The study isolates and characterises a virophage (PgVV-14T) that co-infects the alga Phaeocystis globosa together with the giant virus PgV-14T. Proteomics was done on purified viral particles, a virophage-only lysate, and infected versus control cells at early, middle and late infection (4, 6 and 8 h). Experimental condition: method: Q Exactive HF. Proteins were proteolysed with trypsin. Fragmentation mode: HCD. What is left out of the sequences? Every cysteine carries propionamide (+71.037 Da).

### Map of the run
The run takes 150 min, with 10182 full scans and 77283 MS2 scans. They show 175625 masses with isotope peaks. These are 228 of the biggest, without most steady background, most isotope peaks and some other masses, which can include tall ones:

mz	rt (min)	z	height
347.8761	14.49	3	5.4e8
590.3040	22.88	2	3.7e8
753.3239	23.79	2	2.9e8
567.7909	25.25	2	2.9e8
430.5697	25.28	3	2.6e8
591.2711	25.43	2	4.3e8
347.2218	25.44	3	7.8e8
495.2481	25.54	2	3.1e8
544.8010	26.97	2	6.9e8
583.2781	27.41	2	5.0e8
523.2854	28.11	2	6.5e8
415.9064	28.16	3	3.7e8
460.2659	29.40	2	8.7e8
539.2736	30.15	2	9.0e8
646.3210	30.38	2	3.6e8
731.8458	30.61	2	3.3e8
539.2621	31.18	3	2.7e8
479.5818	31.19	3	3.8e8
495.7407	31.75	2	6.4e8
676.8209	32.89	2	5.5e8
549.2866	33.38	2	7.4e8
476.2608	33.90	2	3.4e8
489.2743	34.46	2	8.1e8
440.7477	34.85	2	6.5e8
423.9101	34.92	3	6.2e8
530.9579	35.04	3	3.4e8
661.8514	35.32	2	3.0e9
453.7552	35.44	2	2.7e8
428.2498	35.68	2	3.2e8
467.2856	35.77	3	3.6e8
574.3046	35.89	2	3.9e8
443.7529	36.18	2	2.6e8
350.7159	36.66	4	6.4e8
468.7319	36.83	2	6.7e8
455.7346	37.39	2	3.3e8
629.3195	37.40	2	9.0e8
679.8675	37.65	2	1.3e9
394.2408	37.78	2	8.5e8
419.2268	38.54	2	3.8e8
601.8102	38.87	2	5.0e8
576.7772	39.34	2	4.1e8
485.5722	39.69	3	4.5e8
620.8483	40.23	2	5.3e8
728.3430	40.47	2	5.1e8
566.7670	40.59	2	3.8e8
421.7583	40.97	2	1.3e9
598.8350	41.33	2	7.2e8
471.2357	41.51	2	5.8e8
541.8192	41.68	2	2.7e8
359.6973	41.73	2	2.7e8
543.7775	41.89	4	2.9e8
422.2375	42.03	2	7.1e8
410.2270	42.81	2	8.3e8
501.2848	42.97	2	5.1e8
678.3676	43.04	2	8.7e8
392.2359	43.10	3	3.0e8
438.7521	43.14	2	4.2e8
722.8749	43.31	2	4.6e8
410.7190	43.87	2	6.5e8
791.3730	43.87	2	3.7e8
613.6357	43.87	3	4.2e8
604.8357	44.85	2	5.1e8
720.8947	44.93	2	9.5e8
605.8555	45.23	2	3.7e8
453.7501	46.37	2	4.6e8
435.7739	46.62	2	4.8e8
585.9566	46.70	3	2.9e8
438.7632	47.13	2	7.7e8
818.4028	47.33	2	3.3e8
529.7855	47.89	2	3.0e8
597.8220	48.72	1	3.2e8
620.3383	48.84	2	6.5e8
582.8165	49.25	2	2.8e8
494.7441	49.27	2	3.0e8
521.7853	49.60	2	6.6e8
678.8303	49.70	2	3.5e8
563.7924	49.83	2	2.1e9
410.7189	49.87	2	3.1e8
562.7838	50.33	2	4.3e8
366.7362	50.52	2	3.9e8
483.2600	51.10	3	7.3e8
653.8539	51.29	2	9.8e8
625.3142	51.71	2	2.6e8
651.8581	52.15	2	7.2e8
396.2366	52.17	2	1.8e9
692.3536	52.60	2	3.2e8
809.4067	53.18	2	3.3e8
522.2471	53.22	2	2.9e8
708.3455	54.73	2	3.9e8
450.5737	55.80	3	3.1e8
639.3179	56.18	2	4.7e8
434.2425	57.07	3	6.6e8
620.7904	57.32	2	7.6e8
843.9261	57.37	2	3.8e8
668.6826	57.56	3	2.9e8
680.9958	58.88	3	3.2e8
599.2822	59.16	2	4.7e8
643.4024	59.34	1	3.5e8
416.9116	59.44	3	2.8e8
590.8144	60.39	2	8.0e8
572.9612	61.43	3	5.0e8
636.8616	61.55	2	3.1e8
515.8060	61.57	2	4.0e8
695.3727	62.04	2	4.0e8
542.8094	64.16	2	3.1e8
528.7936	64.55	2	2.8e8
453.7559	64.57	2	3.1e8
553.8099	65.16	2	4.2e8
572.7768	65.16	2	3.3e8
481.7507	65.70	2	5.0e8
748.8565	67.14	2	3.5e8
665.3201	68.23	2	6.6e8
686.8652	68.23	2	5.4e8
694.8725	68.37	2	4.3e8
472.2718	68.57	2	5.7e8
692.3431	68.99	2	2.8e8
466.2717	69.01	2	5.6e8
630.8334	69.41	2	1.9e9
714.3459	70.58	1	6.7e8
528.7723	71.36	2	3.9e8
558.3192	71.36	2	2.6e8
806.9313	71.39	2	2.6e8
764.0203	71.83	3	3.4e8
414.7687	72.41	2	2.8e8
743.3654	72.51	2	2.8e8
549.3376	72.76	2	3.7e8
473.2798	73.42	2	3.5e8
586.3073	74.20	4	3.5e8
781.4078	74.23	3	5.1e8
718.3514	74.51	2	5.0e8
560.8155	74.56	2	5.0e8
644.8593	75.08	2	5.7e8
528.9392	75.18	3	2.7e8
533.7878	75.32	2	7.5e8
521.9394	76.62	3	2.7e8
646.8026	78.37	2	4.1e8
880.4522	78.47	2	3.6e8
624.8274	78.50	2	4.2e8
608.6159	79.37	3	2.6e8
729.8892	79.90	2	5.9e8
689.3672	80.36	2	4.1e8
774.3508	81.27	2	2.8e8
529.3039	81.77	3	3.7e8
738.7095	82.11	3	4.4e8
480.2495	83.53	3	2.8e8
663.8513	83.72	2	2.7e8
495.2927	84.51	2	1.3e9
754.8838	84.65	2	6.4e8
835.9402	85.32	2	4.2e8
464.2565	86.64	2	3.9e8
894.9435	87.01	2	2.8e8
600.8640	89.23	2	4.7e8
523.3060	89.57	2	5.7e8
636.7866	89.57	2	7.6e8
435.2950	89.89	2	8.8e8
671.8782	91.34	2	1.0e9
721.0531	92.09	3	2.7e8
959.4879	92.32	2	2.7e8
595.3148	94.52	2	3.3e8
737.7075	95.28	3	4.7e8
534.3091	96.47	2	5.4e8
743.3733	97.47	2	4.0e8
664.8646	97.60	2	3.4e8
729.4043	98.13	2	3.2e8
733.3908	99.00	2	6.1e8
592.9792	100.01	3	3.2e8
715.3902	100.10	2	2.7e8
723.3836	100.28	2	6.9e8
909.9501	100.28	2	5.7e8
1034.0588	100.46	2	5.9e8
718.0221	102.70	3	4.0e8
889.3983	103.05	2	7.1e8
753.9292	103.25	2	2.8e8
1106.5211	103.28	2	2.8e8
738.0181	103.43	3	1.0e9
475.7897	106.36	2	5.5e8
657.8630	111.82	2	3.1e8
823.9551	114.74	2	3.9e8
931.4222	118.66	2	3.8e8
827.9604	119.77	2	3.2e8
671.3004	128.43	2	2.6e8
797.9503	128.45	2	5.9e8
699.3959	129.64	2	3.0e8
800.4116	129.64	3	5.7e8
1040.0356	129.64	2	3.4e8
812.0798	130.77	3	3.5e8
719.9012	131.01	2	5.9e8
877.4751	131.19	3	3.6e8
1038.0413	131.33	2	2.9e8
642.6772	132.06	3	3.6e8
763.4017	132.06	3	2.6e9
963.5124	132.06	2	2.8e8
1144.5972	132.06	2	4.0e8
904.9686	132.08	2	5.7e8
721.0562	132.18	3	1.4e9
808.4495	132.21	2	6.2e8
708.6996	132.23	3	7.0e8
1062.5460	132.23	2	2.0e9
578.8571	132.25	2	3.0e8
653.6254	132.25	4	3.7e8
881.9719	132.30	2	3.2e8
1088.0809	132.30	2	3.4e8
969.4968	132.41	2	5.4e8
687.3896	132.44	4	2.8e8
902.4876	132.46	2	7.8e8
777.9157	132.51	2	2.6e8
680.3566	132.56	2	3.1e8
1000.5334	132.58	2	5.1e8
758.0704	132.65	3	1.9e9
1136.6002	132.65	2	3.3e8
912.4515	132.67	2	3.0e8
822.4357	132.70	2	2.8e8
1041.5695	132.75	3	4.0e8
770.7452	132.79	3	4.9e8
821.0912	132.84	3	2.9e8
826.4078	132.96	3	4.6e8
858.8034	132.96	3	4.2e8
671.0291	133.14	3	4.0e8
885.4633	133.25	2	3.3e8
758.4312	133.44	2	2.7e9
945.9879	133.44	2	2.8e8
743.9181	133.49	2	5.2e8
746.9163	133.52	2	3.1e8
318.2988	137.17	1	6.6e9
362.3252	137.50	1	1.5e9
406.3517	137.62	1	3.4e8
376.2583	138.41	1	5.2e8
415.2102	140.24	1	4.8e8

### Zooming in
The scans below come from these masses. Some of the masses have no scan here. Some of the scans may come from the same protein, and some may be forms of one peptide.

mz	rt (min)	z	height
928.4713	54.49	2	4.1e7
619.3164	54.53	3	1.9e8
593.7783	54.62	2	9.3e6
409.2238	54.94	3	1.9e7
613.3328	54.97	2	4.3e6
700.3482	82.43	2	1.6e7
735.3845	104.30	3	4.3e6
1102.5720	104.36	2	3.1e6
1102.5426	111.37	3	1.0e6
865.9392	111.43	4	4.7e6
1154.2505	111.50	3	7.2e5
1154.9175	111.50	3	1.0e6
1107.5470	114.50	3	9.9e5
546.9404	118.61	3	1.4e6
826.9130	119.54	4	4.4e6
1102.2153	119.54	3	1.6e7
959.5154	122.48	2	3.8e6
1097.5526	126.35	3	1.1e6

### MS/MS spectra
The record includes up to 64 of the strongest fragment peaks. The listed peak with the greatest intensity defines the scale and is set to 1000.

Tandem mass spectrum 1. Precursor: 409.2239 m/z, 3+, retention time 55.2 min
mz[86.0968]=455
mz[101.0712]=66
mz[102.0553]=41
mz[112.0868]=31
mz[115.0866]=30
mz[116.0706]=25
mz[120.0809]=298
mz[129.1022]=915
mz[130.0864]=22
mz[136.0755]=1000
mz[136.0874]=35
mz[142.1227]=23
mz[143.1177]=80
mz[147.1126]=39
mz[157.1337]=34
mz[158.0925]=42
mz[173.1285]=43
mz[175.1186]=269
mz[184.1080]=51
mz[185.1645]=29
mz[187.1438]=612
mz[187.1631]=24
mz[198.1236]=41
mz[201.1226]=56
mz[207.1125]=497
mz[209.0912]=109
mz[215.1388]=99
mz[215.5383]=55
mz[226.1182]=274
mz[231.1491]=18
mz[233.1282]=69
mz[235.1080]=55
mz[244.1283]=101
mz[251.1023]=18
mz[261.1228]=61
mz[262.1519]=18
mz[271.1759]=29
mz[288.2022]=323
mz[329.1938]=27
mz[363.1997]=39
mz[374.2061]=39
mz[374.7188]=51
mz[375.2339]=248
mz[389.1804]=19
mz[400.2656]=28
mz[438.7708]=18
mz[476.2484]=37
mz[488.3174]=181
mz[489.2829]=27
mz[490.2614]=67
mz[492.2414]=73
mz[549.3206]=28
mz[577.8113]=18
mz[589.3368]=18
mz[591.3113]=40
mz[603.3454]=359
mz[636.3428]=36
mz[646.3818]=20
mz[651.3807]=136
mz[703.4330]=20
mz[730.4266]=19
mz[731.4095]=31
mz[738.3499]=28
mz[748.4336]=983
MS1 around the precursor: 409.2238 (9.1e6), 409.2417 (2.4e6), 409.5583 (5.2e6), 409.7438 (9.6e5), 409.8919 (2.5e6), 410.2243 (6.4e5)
Ions assigned:
ion	m/z
Imm-L/I	86.10
Imm-R-NH3	112.09
Imm-Y	136.08
y1-NH3	158.09
internal LS-CO	173.13
y1	175.12
internal LS	201.12
a2	207.11
internal PY-CO	233.13
b2	235.11
internal DK	244.13
internal PY	261.12
y2-NH3	271.18
y2	288.20
internal PYL	374.21
y6^2+	374.72
y3	375.23
y7^2+	438.77
y4	488.32
y9^2+	577.81
y5	651.38
y6-H2O	730.43
y6-NH3	731.41
b6	738.35
y6	748.43
Possible peptides:
#1 AYDKPYLSLR: very strong
Protein: adenosylhomocysteine nucleosidase (PANT1444_LOCUS7017, A0A7S0ECQ4, Phaeocystis antarctica)

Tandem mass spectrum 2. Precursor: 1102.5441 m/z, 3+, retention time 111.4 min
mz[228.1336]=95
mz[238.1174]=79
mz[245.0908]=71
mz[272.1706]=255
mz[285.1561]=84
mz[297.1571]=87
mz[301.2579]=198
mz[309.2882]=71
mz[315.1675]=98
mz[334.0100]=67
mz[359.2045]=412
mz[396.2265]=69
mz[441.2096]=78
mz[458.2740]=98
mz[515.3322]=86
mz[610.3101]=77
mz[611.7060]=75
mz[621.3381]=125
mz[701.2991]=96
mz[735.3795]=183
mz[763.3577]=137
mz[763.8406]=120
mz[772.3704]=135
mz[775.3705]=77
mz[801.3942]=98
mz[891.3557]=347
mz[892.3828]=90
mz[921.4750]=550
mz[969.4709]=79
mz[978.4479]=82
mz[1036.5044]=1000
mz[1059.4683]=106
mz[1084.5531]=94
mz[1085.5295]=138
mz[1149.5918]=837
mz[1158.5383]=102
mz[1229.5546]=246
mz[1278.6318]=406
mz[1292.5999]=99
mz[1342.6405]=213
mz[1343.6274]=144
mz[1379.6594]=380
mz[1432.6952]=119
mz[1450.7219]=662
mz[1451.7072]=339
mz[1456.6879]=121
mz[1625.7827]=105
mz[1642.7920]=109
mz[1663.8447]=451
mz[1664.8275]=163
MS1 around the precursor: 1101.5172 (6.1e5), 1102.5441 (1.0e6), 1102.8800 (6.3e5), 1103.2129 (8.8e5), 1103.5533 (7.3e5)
Ions assigned:
ion	m/z
internal LN	228.13
y2	272.17
internal GGVA	285.16
internal LNS-H2O	297.16
internal LNS	315.17
y3	359.20
y4	458.27
y5	621.34
y6	735.38
b15-H2O^2+	763.36
b15-NH3^2+	763.84
b15^2+	772.37
b8	891.36
y8	921.48
y9	1036.50
y10	1149.59
b11	1158.54
b12	1229.55
y11	1278.63
b13	1342.64
y12	1379.66
y13-H2O	1432.70
y13	1450.72
b14	1456.69
b16-NH3	1625.78
b16	1642.79
y16	1663.84
Possible peptides:
#1 AAEYM(+15.99)THAPLGALNSVGGVATEIN(+0.98)SVNYVSPR: strong
Protein: Photosystem II CP43 reaction center protein (psbC, G9FIC1, Phaeocystis antarctica)

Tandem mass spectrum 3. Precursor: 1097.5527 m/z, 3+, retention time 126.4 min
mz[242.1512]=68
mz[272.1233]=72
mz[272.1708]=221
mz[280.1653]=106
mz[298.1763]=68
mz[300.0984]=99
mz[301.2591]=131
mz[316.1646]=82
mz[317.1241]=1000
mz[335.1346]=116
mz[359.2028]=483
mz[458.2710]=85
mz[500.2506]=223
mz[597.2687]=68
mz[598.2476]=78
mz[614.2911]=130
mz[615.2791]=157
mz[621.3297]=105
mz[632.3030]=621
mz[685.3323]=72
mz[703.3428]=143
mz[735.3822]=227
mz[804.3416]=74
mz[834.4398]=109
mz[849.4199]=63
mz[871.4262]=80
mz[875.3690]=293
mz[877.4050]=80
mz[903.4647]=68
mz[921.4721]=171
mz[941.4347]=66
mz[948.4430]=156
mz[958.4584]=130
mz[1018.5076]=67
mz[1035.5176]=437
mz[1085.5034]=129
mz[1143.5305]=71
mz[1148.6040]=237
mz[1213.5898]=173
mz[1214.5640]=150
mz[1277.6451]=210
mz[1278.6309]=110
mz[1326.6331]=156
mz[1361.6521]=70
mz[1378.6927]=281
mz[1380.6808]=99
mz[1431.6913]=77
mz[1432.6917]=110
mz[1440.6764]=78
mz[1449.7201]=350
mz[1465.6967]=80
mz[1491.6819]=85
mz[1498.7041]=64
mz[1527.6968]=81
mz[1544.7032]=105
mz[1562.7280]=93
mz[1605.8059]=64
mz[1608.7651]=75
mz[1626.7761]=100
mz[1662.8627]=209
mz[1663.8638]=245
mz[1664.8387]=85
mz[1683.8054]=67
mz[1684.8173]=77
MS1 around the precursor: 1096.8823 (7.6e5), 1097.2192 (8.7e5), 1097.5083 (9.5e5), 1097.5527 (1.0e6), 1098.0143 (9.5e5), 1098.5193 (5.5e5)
Ions assigned:
ion	m/z
internal LGA	242.15
b3	272.12
y2	272.17
y3	359.20
y4	458.27
y5	621.33
y6	735.38
b7	804.34
y7	834.44
b8	875.37
y8-H2O	903.46
y8	921.47
y9-NH3	1018.51
y9	1035.52
b10	1085.50
y10	1148.60
b12	1213.59
y11	1277.65
b13	1326.63
y12-NH3	1361.65
y12	1378.69
y13-NH3	1432.69
b14	1440.68
y13	1449.72
b29^2+	1465.70
b15	1527.70
y15	1605.81
b16-H2O	1608.77
b16	1626.78
y16	1662.86
y16 13C	1663.86
b17	1683.81
b17 13C	1684.82
Possible peptides:
#1 AAEYMTHAPLGALNSVGGVATEINSVNYVSPR at M+2: very strong
Protein: Photosystem II CP43 reaction center protein (psbC, G9FIC1, Phaeocystis antarctica)

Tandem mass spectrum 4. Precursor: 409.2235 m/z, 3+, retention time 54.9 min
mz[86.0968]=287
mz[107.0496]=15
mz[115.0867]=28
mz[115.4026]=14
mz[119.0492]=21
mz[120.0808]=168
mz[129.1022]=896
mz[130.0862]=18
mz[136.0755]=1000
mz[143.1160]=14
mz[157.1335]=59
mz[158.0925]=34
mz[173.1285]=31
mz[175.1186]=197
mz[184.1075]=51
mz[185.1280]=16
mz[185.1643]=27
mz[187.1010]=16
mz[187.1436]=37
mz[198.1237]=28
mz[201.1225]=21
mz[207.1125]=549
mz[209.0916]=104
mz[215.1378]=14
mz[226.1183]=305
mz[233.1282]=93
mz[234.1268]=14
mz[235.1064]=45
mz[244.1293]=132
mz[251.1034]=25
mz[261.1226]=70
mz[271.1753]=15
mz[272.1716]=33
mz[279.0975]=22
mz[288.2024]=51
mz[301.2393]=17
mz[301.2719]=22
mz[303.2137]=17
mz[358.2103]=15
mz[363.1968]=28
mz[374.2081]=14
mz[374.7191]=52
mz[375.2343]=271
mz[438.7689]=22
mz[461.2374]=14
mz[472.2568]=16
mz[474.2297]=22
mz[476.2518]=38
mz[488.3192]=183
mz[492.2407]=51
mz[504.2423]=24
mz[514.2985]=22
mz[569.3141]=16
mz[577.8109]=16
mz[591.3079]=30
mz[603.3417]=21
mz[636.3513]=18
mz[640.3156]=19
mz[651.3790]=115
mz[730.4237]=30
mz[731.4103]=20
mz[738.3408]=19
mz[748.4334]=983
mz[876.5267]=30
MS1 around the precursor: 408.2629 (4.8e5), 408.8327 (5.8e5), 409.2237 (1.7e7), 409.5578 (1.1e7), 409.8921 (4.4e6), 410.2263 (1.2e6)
The same precursor as scan 1 and at about the same time. Shared peaks include scan 1's y2, y3, y4, y5, y6, y6^2+, y7^2+ and y9^2+.
Ions assigned:
ion	m/z
Imm-L/I	86.10
Imm-Y	136.08
y1-NH3	158.09
internal LS-CO	173.13
y1	175.12
internal LS	201.12
a2	207.11
internal PY-CO	233.13
b2	235.11
internal DK	244.13
internal YD-CO	251.10
internal PY	261.12
y2-NH3	271.18
internal YD	279.10
y2	288.20
y3-NH3	358.21
internal PYL	374.21
y6^2+	374.72
y3	375.23
y7^2+	438.77
internal PYLS	461.24
y4	488.32
internal YDKP	504.24
y9^2+	577.81
y5	651.38
y6-H2O	730.42
y6-NH3	731.41
b6	738.34
y6	748.43
y7	876.53
Possible peptides:
#1 AYDKPYLSLR: very strong
Protein: adenosylhomocysteine nucleosidase (PANT1444_LOCUS7017, A0A7S0ECQ4, Phaeocystis antarctica)

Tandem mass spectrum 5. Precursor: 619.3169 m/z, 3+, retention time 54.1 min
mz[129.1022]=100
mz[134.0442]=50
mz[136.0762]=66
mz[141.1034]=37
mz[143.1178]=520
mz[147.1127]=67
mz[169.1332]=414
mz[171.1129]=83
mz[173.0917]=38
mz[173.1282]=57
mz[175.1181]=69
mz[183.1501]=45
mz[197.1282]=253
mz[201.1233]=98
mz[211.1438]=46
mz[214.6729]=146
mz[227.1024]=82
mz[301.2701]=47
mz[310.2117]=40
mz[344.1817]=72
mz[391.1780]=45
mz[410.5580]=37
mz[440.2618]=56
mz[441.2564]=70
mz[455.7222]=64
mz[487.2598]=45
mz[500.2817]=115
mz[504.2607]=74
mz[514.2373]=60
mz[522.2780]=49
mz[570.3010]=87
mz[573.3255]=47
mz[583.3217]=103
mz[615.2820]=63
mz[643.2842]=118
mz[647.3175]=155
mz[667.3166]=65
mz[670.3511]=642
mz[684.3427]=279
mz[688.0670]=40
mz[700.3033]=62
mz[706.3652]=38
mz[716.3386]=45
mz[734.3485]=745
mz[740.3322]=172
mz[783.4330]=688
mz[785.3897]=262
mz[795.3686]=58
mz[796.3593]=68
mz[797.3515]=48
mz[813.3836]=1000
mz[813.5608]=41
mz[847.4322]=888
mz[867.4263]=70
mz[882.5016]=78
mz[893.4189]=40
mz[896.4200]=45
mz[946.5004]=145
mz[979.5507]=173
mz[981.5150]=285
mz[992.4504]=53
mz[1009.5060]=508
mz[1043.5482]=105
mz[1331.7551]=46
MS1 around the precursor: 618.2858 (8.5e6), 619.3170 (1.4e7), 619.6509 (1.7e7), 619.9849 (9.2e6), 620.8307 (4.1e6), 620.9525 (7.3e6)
Ions assigned:
ion	m/z
y1	134.04
a2	143.12
internal PV-CO	169.13
b2	171.11
internal LS-CO	173.13
internal PL-CO	183.15
internal PV	197.13
internal LS	201.12
internal PL	211.14
internal EP	227.10
internal PVL	310.21
y3	344.18
internal SM(+15.99)R	391.18
b4	441.26
b8^2+	455.72
y4	500.28
internal LSM(+15.99)R	504.26
internal NREN	514.24
y9^2+	522.28
b5	570.30
y5-CH4SO	583.32
y5	647.32
b6-NH3	667.32
y6-CH4SO	670.35
b6	684.34
y6-H2O	716.34
y6	734.35
y7-CH4SO	783.43
a7	785.39
b7-H2O	795.37
b7-NH3	796.36
b7	813.38
y7	847.43
y8-CH4SO	882.50
y8	946.50
y9-CH4SO	979.55
a9	981.52
b9	1009.51
y9	1043.55
Possible peptides:
#1 GINRENEPVLSM(+15.99)RPLD: very strong
Protein: Photosystem II CP43 reaction center protein (psbC, G9FIC1, Phaeocystis antarctica)

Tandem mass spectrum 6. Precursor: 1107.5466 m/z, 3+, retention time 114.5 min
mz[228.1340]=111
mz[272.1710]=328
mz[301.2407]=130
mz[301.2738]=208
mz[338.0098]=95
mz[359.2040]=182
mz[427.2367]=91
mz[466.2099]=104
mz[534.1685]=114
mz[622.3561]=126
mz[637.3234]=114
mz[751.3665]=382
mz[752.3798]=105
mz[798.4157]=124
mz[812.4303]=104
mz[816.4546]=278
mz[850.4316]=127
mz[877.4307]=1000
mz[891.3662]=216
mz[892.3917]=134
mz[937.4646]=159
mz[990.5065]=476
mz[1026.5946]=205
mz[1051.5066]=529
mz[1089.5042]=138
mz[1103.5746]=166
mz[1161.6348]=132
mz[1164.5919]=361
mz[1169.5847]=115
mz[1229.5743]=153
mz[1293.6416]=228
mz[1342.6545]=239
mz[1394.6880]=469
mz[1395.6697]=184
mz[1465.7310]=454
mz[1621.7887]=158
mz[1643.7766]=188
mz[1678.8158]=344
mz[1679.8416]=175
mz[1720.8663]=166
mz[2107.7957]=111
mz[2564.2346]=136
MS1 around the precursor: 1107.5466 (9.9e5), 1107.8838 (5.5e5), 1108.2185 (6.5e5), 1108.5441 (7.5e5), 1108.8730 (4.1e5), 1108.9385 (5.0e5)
Ions assigned: -
Possible peptides: unidentified

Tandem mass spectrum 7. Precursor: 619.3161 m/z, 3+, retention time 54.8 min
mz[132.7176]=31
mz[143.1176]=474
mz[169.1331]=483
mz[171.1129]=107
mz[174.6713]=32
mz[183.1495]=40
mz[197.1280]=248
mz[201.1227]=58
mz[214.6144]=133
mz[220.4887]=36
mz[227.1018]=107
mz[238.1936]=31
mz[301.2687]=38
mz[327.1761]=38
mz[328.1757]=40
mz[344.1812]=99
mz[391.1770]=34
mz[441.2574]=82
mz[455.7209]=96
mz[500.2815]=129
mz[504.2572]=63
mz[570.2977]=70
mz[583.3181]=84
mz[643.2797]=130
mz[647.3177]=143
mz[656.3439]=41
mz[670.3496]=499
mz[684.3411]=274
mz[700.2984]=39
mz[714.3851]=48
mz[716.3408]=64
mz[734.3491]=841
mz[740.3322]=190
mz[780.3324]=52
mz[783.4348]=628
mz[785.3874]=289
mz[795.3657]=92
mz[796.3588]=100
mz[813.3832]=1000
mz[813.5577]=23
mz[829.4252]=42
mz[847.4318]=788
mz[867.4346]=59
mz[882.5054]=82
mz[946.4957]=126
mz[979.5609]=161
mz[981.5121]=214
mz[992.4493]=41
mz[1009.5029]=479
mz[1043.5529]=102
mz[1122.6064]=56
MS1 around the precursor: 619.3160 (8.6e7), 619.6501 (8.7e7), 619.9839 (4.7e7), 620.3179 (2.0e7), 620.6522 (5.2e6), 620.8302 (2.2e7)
The same precursor as scan 5. Recurring here: that scan's b9, y3, y4, y5, y6, y7, y8 and y9.
Ions assigned:
ion	m/z
a2	143.12
internal PV-CO	169.13
b2	171.11
internal PV	197.13
internal LS	201.12
internal EP	227.10
y3	344.18
internal SM(+15.99)R	391.18
b4	441.26
b8^2+	455.72
y4	500.28
internal LSM(+15.99)R	504.26
b5	570.30
y5-CH4SO	583.32
y5	647.32
a6	656.34
y6-CH4SO	670.35
b6	684.34
y6-H2O	716.34
y6	734.35
y7-CH4SO	783.43
a7	785.39
b7-H2O	795.37
b7-NH3	796.36
b7	813.38
y7-H2O	829.43
y7	847.43
y8-CH4SO	882.51
y8	946.50
y9-CH4SO	979.56
a9	981.51
b9	1009.50
y9	1043.55
Possible peptides:
#1 GINRENEPVLSM(+15.99)RPLD: very strong
Protein: Photosystem II CP43 reaction center protein (psbC, G9FIC1, Phaeocystis antarctica)

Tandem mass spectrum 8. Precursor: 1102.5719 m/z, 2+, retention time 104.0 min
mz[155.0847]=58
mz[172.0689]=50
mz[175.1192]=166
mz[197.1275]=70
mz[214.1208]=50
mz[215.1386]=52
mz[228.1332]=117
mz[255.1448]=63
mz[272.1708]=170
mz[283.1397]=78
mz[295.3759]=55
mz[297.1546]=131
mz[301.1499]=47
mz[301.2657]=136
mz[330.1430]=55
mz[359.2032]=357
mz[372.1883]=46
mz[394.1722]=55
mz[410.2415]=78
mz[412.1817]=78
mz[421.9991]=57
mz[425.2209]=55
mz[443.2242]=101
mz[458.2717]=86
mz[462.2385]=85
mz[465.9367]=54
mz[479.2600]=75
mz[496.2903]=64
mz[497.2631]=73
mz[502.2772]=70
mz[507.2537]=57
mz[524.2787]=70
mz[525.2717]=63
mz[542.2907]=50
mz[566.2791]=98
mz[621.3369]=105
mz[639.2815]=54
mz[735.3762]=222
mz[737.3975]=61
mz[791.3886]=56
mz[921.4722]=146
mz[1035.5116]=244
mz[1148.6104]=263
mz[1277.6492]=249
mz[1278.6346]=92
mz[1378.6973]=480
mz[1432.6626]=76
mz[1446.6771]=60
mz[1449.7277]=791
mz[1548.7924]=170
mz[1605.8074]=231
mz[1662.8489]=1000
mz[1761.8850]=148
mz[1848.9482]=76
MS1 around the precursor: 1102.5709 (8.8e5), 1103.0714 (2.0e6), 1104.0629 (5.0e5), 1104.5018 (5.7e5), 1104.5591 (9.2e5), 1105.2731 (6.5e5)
Against scan 2, this peptide measures about 1101.48 Da lighter. Shared peaks include that scan's y2, y3, y4, y5, y6 and y8.
Ions assigned:
ion	m/z
y1	175.12
internal LN	228.13
y2-NH3	255.14
y2	272.17
internal NSV-H2O	283.14
internal NSV	301.15
y3	359.20
b5-H2O	425.22
b5	443.22
y4	458.27
b6-H2O	524.28
b6-NH3	525.27
b6	542.29
y5	621.34
y6	735.38
b9-H2O	737.40
y8	921.47
y9	1035.51
y10	1148.61
y11	1277.65
y12	1378.70
y13	1449.73
y14	1548.79
y15	1605.81
y16	1662.85
y17	1761.89
y18	1848.95
Possible peptides:
#1 GALNSVGGVATEINSVNYVSPR: very strong
Protein: Photosystem II CP43 reaction center protein (psbC, G9FIC1, Phaeocystis antarctica)

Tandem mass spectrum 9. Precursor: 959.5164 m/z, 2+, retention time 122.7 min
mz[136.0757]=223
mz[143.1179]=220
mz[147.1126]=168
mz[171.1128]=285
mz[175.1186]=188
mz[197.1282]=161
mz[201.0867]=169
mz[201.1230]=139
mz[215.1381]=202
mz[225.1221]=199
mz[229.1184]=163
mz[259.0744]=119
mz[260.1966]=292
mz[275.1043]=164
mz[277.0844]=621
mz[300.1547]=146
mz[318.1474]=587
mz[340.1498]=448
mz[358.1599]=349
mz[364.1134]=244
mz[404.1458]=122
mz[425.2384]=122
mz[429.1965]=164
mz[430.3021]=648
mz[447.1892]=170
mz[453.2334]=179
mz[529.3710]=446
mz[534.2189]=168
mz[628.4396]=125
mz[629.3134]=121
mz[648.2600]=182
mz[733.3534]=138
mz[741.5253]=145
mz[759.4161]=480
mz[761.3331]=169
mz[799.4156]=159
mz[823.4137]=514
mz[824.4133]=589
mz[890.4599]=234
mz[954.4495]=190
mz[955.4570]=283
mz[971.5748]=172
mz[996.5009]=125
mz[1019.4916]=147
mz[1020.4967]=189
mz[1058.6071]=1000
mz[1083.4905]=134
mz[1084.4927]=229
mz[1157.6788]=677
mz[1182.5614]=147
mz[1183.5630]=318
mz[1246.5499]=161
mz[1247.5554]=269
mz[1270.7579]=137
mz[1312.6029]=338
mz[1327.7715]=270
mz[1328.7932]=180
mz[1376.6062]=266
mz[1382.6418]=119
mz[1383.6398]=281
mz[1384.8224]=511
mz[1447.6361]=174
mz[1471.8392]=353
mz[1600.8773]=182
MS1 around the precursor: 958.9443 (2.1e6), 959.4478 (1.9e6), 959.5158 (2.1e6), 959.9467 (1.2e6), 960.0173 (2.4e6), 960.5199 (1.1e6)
Ions assigned: -
Possible peptides: no peptide assigned

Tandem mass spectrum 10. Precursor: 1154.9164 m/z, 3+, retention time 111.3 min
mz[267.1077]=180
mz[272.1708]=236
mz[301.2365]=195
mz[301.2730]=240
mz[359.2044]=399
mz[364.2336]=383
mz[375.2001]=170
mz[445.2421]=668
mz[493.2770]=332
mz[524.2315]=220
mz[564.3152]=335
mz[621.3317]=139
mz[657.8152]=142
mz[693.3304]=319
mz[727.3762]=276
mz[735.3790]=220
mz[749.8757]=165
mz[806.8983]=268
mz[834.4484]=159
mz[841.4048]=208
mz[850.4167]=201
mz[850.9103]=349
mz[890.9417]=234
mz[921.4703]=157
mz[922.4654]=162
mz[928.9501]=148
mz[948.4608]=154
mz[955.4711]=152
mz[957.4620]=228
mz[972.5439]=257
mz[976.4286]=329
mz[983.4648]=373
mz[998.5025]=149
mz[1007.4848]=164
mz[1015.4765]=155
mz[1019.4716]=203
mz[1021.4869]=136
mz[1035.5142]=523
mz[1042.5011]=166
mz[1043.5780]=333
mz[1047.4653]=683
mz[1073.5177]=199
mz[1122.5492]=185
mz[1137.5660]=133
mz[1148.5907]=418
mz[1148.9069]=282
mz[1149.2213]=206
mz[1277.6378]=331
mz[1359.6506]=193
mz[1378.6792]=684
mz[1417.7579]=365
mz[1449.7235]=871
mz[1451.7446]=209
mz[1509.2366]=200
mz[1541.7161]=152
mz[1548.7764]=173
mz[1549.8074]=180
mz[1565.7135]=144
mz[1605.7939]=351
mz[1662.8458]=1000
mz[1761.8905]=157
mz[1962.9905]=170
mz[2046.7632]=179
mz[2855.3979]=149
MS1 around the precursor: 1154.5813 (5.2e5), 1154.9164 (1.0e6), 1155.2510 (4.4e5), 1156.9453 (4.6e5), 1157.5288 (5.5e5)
Ions assigned:
ion	m/z
y2	272.17
y3	359.20
b9^2+	524.23
y5	621.33
b12^2+	657.82
b13^2+	693.33
y6	735.38
b14^2+	749.88
b15^2+	806.90
y7	834.45
b16-H2O^2+	841.40
b16^2+	850.42
b17-H2O^2+	890.94
y8	921.47
y8 13C	922.47
b19-NH3^2+	948.46
b8	976.43
b9-CH4SO	983.46
a9	1019.47
y9	1035.51
b9	1047.47
y10	1148.59
y11	1277.64
y12	1378.68
y13	1449.72
y14	1548.78
y15	1605.79
y16	1662.85
y17	1761.89
y19	1962.99
Possible peptides:
#1 RAAEYM(+15.99)THAPLGALNSVGGVATEINSVNYVSPR at M+2: strong
#2 RAAEYM(+15.99)THAPLGALN(+0.98)SVGGVATEINSVNYVSPR at M+1: very weak
Protein: Photosystem II CP43 reaction center protein (psbC, G9FIC1, Phaeocystis antarctica)

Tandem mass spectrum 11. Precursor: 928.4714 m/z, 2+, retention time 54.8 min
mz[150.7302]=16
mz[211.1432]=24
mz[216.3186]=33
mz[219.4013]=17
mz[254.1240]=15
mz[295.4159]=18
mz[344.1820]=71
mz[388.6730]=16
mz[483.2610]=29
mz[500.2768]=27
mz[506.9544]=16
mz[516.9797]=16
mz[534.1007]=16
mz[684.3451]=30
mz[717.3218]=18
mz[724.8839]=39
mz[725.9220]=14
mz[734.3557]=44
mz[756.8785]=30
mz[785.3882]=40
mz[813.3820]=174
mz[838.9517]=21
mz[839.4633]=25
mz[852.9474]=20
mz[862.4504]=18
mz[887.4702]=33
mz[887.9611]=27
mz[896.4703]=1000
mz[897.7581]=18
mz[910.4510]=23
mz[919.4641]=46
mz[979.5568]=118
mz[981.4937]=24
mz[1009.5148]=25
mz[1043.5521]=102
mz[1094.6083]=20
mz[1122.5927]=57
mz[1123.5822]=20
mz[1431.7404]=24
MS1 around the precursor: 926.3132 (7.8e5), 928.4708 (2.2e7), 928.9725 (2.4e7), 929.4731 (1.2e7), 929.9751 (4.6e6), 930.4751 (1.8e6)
The same neutral mass as scan 5, at another charge. The peaks in common include that scan's b6, b7, b9, y3, y4, y6 and y9.
Ions assigned:
ion	m/z
y3	344.18
y4-NH3	483.26
y4	500.28
b6	684.35
y6-NH3	717.32
y6	734.36
b13^2+	756.88
a7	785.39
b7	813.38
b15-H2O^2+	852.95
precursor-CH4SO^2+	896.47
b8	910.45
precursor-H2O^2+	919.46
y9-CH4SO	979.56
b9	1009.51
y9	1043.55
b10	1122.59
Possible peptides:
#1 GINRENEPVLSM(+15.99)RPLD: strong
Protein: Photosystem II CP43 reaction center protein (psbC, G9FIC1, Phaeocystis antarctica)

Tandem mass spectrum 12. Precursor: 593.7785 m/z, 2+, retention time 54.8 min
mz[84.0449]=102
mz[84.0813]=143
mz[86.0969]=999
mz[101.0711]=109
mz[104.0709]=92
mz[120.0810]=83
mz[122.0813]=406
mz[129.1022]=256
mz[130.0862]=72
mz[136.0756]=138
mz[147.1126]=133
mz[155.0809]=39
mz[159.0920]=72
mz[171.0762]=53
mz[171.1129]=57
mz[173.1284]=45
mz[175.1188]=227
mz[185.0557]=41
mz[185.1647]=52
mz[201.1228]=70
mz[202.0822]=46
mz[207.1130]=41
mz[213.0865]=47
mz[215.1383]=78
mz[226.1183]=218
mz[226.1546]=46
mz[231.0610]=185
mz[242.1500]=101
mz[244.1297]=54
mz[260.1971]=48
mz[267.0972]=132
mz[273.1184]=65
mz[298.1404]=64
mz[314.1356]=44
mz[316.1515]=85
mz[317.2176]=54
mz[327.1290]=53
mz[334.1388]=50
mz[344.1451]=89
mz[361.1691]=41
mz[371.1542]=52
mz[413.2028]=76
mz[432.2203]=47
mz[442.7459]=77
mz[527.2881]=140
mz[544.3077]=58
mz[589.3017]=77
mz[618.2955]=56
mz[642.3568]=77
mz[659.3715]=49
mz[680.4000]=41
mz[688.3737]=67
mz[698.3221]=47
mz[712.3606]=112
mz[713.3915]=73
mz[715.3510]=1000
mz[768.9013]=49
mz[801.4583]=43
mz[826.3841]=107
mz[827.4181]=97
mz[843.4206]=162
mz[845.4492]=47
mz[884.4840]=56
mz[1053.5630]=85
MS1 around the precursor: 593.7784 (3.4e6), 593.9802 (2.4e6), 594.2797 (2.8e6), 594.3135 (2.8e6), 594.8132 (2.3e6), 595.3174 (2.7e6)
Ions assigned:
ion	m/z
Imm-E-H2O	84.04
Imm-L/I	86.10
Imm-Q	101.07
Imm-W	159.09
y1	175.12
internal QP	226.12
b2	231.06
internal IQ	242.15
a3	316.15
b3	344.15
y6-H2O^2+	413.20
y3	432.22
y4	618.30
y5-NH3	698.32
y5	715.35
y6-NH3	826.38
Possible peptides:
#1 N(+0.98)DIQPWQER: very strong
Protein: Photosystem II CP43 reaction center protein (psbC, G9FIC1, Phaeocystis antarctica)

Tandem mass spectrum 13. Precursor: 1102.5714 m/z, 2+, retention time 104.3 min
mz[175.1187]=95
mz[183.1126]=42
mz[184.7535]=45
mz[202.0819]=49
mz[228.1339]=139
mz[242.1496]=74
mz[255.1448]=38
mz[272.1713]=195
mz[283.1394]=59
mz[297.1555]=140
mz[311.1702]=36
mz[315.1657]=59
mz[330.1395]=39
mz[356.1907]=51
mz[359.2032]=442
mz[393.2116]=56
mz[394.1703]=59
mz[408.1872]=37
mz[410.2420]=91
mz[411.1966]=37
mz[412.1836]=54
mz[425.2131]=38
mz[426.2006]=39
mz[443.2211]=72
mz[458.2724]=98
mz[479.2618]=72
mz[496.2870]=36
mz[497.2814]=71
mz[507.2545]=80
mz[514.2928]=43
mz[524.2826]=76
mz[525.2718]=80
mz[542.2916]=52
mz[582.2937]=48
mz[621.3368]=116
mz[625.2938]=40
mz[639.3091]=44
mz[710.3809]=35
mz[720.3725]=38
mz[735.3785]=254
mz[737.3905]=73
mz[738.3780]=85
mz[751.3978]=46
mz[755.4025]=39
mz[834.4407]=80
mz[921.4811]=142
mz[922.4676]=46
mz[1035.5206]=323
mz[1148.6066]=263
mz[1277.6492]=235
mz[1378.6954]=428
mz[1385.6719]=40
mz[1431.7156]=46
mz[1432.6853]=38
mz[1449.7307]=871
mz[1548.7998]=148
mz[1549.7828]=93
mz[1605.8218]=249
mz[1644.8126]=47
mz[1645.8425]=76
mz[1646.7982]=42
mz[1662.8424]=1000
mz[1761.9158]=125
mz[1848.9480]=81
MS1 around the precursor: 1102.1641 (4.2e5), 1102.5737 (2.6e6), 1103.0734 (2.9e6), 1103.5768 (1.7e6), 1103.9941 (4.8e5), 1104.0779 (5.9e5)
Same precursor as scan 8 and at about the same time. Recurring here: scan 8's y11, y12, y13, y14, y15, y16, y17 and y18.
Ions assigned:
ion	m/z
y1	175.12
internal NS	202.08
internal LN	228.13
b3	242.15
y2-NH3	255.14
y2	272.17
internal LNS-H2O	297.16
internal LNS	315.17
b4	356.19
y3	359.20
b5-H2O	425.21
b5-NH3	426.20
b5	443.22
y4	458.27
b6-H2O	524.28
b6-NH3	525.27
b6	542.29
b7-NH3	582.29
y5	621.34
b8-NH3	639.31
y6	735.38
b9-H2O	737.39
b9-NH3	738.38
b9	755.40
y7	834.44
y8	921.48
y9	1035.52
y10	1148.61
y11	1277.65
y12	1378.70
y13-H2O	1431.72
y13	1449.73
y14	1548.80
y15	1605.82
y16	1662.84
y17	1761.92
y18	1848.95
Possible peptides:
#1 GALNSVGGVATEINSVNYVSPR: very strong
Protein: Photosystem II CP43 reaction center protein (psbC, G9FIC1, Phaeocystis antarctica)

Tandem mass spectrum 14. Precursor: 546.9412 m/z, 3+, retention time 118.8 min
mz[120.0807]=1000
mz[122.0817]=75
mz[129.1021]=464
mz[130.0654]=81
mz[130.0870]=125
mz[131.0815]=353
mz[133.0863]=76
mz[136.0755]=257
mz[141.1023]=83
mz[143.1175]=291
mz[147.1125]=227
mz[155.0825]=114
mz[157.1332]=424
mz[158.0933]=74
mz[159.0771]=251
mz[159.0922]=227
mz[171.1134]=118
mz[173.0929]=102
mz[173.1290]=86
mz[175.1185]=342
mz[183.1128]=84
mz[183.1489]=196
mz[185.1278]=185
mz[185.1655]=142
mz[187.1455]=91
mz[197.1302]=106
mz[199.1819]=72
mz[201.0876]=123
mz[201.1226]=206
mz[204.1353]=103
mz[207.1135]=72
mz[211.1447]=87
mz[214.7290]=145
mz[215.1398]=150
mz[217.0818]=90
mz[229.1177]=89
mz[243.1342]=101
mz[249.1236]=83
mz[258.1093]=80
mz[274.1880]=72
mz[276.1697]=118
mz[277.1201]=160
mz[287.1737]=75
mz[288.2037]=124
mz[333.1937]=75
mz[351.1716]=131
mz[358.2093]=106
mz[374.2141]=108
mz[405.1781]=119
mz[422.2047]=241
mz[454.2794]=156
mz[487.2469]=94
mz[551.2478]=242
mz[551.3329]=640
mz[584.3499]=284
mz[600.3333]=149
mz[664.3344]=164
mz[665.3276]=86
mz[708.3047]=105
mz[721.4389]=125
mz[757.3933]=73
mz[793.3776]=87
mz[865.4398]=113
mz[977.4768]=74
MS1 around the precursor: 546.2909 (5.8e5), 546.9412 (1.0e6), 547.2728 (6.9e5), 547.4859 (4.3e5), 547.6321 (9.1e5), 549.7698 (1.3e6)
Ions assigned:
ion	m/z
Imm-F	120.08
y1-H2O	129.10
y1-NH3	130.09
y1	147.11
a2	157.13
b2	185.13
y2	204.14
y3-CH4SO	287.17
y3	351.17
y4-CH4SO	358.21
y4-NH3	405.18
y4	422.20
y5	551.25
y6-CH4SO	600.33
y6	664.33
b7-H2O	757.39
y7	793.38
Possible peptides:
#1 ALFEQVSAELEAM(+15.99)GK: very strong
Protein: 6-phosphogluconate dehydrogenase NADP-binding domain-containing protein (PANT1444_LOCUS5838, A0A7S0E9R1, Phaeocystis antarctica)

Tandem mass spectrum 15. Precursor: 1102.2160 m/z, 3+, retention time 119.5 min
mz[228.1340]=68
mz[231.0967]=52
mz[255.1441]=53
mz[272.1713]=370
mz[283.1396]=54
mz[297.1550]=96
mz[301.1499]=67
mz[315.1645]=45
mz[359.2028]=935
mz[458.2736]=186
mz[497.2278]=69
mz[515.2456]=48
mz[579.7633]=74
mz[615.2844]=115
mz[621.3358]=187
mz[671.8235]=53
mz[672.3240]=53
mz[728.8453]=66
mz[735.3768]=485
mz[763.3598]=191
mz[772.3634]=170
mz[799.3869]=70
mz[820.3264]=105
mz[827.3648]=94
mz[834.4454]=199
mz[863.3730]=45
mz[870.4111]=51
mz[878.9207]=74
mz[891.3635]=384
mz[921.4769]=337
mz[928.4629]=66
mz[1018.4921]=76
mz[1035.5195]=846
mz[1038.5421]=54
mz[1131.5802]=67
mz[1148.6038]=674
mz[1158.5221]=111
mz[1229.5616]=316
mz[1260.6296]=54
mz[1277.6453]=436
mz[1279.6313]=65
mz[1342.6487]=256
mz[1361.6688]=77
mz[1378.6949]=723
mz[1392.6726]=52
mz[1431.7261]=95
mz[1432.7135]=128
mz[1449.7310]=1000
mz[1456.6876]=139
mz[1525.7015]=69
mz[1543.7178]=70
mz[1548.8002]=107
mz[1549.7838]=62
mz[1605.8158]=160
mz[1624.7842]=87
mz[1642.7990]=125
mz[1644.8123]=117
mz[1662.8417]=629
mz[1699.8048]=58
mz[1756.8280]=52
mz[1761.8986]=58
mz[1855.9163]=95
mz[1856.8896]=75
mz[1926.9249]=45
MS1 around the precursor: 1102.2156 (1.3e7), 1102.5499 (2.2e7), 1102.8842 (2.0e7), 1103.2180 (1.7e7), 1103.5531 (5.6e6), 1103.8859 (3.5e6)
Compared with scan 2, the neutral mass is about 0.98 Da lighter. Recurring here: scan 2's b15^2+, b16, y2, y3, y4, y5, y6 and y8. Shifted by that mass: that scan's y9 to 1035.52, y10 to 1148.60, y11 to 1277.65, y12 to 1378.69, y13 to 1449.73.
Ions assigned:
ion	m/z
internal LN	228.13
internal TE	231.10
y2-NH3	255.14
y2	272.17
internal NSV-H2O	283.14
internal LNS-H2O	297.16
internal NSV	301.15
internal LNS	315.16
y3	359.20
y4	458.27
b11^2+	579.76
b12^2+	615.28
y5	621.34
b13^2+	671.82
b13^2+ 13C	672.32
b14^2+	728.85
y6	735.38
b15-H2O^2+	763.36
b15^2+	772.36
b7	820.33
b8-CH4SO	827.36
y7	834.45
a8	863.37
b18-NH3^2+	870.41
b18^2+	878.92
b8	891.36
y8	921.48
y9-NH3	1018.49
y9	1035.52
y20^2+	1038.54
y10-NH3	1131.58
y10	1148.60
b11	1158.52
b12	1229.56
y11-NH3	1260.63
y11	1277.65
b13	1342.65
y12-NH3	1361.67
y12	1378.69
y13-H2O	1431.73
y13-NH3	1432.71
y13	1449.73
b14	1456.69
b15-H2O	1525.70
b15	1543.72
y14	1548.80
y15	1605.82
b16-H2O	1624.78
b16	1642.80
y16	1662.84
b17	1699.80
b18	1756.83
y17	1761.90
b20	1926.92
Possible peptides:
#1 AAEYM(+15.99)THAPLGALNSVGGVATEINSVNYVSPR: very strong
Protein: Photosystem II CP43 reaction center protein (psbC, G9FIC1, Phaeocystis antarctica)

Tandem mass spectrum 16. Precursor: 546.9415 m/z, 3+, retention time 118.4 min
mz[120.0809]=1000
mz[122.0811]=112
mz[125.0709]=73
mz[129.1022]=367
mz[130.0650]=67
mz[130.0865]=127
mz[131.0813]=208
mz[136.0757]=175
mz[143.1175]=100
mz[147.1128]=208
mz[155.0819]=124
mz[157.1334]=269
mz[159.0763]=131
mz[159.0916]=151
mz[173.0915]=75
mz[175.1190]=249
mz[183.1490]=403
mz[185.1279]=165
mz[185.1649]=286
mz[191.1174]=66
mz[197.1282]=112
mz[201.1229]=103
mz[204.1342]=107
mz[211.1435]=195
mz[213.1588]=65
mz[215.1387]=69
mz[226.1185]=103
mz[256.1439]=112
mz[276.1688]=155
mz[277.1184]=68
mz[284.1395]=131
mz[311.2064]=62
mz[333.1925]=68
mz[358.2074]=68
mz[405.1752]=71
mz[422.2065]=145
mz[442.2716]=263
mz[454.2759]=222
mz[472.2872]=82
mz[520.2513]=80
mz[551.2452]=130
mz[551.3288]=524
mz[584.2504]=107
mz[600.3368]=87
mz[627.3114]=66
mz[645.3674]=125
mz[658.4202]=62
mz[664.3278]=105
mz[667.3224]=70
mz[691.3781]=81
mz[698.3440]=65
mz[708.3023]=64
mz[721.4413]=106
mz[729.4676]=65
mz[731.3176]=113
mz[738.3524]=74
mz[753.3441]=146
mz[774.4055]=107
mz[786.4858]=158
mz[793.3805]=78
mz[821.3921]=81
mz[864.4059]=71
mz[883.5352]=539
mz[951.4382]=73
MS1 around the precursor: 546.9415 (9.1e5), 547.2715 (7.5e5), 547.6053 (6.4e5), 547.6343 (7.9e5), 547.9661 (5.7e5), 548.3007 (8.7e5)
Same precursor as scan 14 and at about the same time. The peaks in common include that scan's b2, y1, y2, y4, y5, y6 and y7.
Ions assigned:
ion	m/z
Imm-F	120.08
y1-H2O	129.10
y1-NH3	130.09
y1	147.11
a2	157.13
b2	185.13
y2	204.13
y4-CH4SO	358.21
y4-NH3	405.18
y4	422.21
y5	551.25
y6-CH4SO	600.34
y6	664.33
y7	793.38
y8	864.41
y9	951.44
Possible peptides:
#1 ALFEQVSAELEAM(+15.99)GK: very strong
Protein: 6-phosphogluconate dehydrogenase NADP-binding domain-containing protein (PANT1444_LOCUS5838, A0A7S0E9R1, Phaeocystis antarctica)

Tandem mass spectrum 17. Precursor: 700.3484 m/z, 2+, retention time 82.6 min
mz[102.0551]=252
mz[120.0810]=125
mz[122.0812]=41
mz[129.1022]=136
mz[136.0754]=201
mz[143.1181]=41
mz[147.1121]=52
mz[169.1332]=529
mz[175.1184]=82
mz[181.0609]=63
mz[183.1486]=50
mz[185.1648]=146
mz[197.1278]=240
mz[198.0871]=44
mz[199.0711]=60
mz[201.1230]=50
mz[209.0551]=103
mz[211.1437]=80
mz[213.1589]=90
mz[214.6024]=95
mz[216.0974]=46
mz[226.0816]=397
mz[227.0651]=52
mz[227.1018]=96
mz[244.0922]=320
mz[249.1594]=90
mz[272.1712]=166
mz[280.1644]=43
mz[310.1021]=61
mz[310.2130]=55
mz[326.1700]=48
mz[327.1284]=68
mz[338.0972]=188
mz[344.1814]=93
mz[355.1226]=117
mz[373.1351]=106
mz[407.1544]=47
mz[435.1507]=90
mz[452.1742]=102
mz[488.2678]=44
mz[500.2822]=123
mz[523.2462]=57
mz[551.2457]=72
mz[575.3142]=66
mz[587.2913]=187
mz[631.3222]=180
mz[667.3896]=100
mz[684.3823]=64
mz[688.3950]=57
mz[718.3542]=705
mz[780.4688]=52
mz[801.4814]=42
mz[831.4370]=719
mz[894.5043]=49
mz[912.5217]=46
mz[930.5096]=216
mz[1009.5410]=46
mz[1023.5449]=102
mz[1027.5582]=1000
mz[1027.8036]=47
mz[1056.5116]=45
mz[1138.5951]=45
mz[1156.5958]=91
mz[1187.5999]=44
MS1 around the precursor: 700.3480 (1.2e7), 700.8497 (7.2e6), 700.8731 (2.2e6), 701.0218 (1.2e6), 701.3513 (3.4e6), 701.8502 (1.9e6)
Ions assigned:
ion	m/z
a1	102.06
internal PV-CO	169.13
internal PL-CO	183.15
internal VL-CO	185.16
internal PV	197.13
internal LS	201.12
internal PL	211.14
internal VL	213.16
a2	216.10
b2-H2O	226.08
b2-NH3	227.07
internal EP	227.10
b2	244.09
internal PVL	310.21
y3-H2O	326.17
y3	344.18
b3-H2O	355.12
b3	373.14
b4-H2O	452.17
internal LSMR	488.27
y4	500.28
b5-H2O	551.25
y5	631.32
internal PVLSMR	684.38
y6	718.35
y7	831.44
y8	930.51
y9-H2O	1009.54
y9	1027.56
b9	1056.51
y10-H2O	1138.60
y10	1156.60
Possible peptides:
#1 ENEPVLSMRPLD: very strong
Protein: Photosystem II CP43 reaction center protein (psbC, G9FIC1, Phaeocystis antarctica)

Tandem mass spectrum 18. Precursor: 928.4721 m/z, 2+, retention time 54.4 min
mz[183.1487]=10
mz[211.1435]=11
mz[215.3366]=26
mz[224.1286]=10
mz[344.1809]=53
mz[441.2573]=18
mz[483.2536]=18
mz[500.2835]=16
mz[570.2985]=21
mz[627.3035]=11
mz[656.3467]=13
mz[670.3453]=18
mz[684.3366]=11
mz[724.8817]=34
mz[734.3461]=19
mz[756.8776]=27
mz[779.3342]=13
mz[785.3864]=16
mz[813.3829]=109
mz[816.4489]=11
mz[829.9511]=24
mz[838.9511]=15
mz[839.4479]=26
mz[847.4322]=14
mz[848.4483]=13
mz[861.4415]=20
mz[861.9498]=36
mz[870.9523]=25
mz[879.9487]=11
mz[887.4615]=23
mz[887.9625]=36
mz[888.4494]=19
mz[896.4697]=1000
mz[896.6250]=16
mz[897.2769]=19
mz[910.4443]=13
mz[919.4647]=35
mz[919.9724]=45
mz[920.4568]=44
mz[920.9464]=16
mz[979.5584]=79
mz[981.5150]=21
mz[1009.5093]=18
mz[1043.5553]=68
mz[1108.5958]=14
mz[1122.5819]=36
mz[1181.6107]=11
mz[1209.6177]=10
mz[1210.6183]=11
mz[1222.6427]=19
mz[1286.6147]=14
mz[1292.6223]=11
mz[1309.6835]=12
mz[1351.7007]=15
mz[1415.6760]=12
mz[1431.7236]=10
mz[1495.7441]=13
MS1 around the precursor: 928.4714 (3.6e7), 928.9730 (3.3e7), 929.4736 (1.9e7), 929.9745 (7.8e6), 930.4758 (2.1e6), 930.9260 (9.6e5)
The same neutral mass as scan 5, in a different charge state and at about the same time. The peaks in common include that scan's b6, b7, b9, y3, y4, y6, y7 and y9.
Ions assigned:
ion	m/z
y3	344.18
b4	441.26
y4-NH3	483.25
y4	500.28
b5	570.30
a6	656.35
b6	684.34
y6	734.35
b13^2+	756.88
a7	785.39
b7	813.38
y7	847.43
b15^2+	861.95
precursor-CH4SO^2+	896.47
b8	910.44
precursor-H2O^2+	919.46
precursor-NH3^2+	919.97
y9-CH4SO	979.56
a9	981.52
b9	1009.51
y9	1043.56
y10-CH4SO	1108.60
b10	1122.58
b11	1209.62
b11 13C	1210.62
y11-CH4SO	1222.64
y12	1415.68
b13-NH3	1495.74
Possible peptides:
#1 GINRENEPVLSM(+15.99)RPLD: very strong
Protein: Photosystem II CP43 reaction center protein (psbC, G9FIC1, Phaeocystis antarctica)

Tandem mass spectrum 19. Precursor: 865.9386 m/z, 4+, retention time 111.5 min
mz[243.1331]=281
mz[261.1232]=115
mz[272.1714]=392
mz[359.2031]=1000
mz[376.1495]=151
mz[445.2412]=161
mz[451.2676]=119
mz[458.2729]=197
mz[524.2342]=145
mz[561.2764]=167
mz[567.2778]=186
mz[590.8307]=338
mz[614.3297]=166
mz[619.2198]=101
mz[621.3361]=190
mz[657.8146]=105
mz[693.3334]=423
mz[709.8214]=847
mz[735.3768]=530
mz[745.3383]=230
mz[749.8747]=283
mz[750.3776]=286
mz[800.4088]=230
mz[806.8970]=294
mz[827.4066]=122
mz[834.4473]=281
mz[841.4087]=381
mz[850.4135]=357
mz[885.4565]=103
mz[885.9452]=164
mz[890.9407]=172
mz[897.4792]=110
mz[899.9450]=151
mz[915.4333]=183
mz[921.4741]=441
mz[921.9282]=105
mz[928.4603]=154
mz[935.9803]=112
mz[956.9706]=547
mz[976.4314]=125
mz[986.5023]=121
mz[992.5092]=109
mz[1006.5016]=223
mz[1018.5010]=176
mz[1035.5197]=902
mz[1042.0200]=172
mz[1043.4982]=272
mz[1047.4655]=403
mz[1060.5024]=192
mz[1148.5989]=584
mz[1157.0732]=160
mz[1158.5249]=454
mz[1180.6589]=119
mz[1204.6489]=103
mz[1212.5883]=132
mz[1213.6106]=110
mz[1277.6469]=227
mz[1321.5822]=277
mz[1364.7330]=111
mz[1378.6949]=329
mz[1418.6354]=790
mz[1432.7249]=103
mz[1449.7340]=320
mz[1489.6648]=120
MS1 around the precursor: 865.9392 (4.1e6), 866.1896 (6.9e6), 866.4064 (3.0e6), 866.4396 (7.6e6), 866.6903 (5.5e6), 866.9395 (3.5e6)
Compared with scan 15, the neutral mass is about 156.10 Da heavier. The peaks in common include that scan's y6, y7, y8, y9, y10, y11, y12 and y13. Shifted by that mass, divided by the ion's charge: scan 15's b7 to 976.43 (b8 here), b8 to 1047.47 (b9 here), b11^2+ to 657.81 (b12^2+ here), b12^2+ to 693.33 (b13^2+ here), b13^2+ to 749.87 (b14^2+ here).
Ions assigned:
ion	m/z
internal EI	243.13
y2	272.17
y3	359.20
y4	458.27
b9^2+	524.23
b16^3+	567.28
y5	621.34
b12^2+	657.81
b13^2+	693.33
y6	735.38
b14^2+	749.87
b14^2+ 13C	750.38
b15^2+	806.90
y7	834.45
b16-H2O^2+	841.41
b16^2+	850.41
b17-H2O^2+	890.94
b17^2+	899.95
y8	921.47
b18^2+	928.46
b19^2+	956.97
b8	976.43
b20^2+	1006.50
y9-NH3	1018.50
y9	1035.52
b21^2+	1042.02
b9	1047.47
y10	1148.60
b23^2+	1157.07
b24^2+	1213.61
y11	1277.65
y12	1378.69
y13	1449.73
Possible peptides:
#1 RAAEYM(+15.99)THAPLGALNSVGGVATEINSVNYVSPR: very strong
Protein: Photosystem II CP43 reaction center protein (psbC, G9FIC1, Phaeocystis antarctica)

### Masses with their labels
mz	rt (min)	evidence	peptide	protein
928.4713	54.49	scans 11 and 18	GINRENEPVLSM(+15.99)RPLD	psbC
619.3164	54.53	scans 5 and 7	GINRENEPVLSM(+15.99)RPLD	psbC
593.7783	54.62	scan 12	N(+0.98)DIQPWQER	psbC
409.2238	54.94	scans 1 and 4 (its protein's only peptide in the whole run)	AYDKPYLSLR	adenosylhomocysteine nucleosidase (A0A7S0ECQ4) (rests on one peptide)
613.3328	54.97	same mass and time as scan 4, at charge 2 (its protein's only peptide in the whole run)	AYDKPYLSLR	adenosylhomocysteine nucleosidase (A0A7S0ECQ4) (rests on one peptide)
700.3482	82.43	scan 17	ENEPVLSMRPLD	psbC
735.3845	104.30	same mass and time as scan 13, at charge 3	GALNSVGGVATEINSVNYVSPR	psbC
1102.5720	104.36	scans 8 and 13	GALNSVGGVATEINSVNYVSPR	psbC
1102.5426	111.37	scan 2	AAEYM(+15.99)THAPLGALNSVGGVATEIN(+0.98)SVNYVSPR	psbC
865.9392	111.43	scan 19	RAAEYM(+15.99)THAPLGALNSVGGVATEINSVNYVSPR	psbC
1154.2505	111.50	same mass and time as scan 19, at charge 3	RAAEYM(+15.99)THAPLGALNSVGGVATEINSVNYVSPR	psbC
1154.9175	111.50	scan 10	RAAEYM(+15.99)THAPLGALNSVGGVATEINSVNYVSPR at M+2	psbC
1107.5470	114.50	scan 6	unknown	-
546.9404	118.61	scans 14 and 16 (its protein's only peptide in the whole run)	ALFEQVSAELEAM(+15.99)GK	6-phosphogluconate dehydrogenase NADP-binding domain-containing protein (A0A7S0E9R1) (rests on one peptide)
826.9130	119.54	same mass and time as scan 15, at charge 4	AAEYM(+15.99)THAPLGALNSVGGVATEINSVNYVSPR	psbC
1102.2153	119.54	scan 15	AAEYM(+15.99)THAPLGALNSVGGVATEINSVNYVSPR	psbC
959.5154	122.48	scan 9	unknown	-
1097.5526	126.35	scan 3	AAEYMTHAPLGALNSVGGVATEINSVNYVSPR at M+2	psbC

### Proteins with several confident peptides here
- Scans 2, 3, 5, 7, 8, 10, 11, 12, 13, 15, 17, 18 and 19: 6 peptides of Photosystem II CP43 reaction center protein (psbC, G9FIC1, Phaeocystis antarctica). These scans cover residues 380-421 and 456-471 of its 471 residues.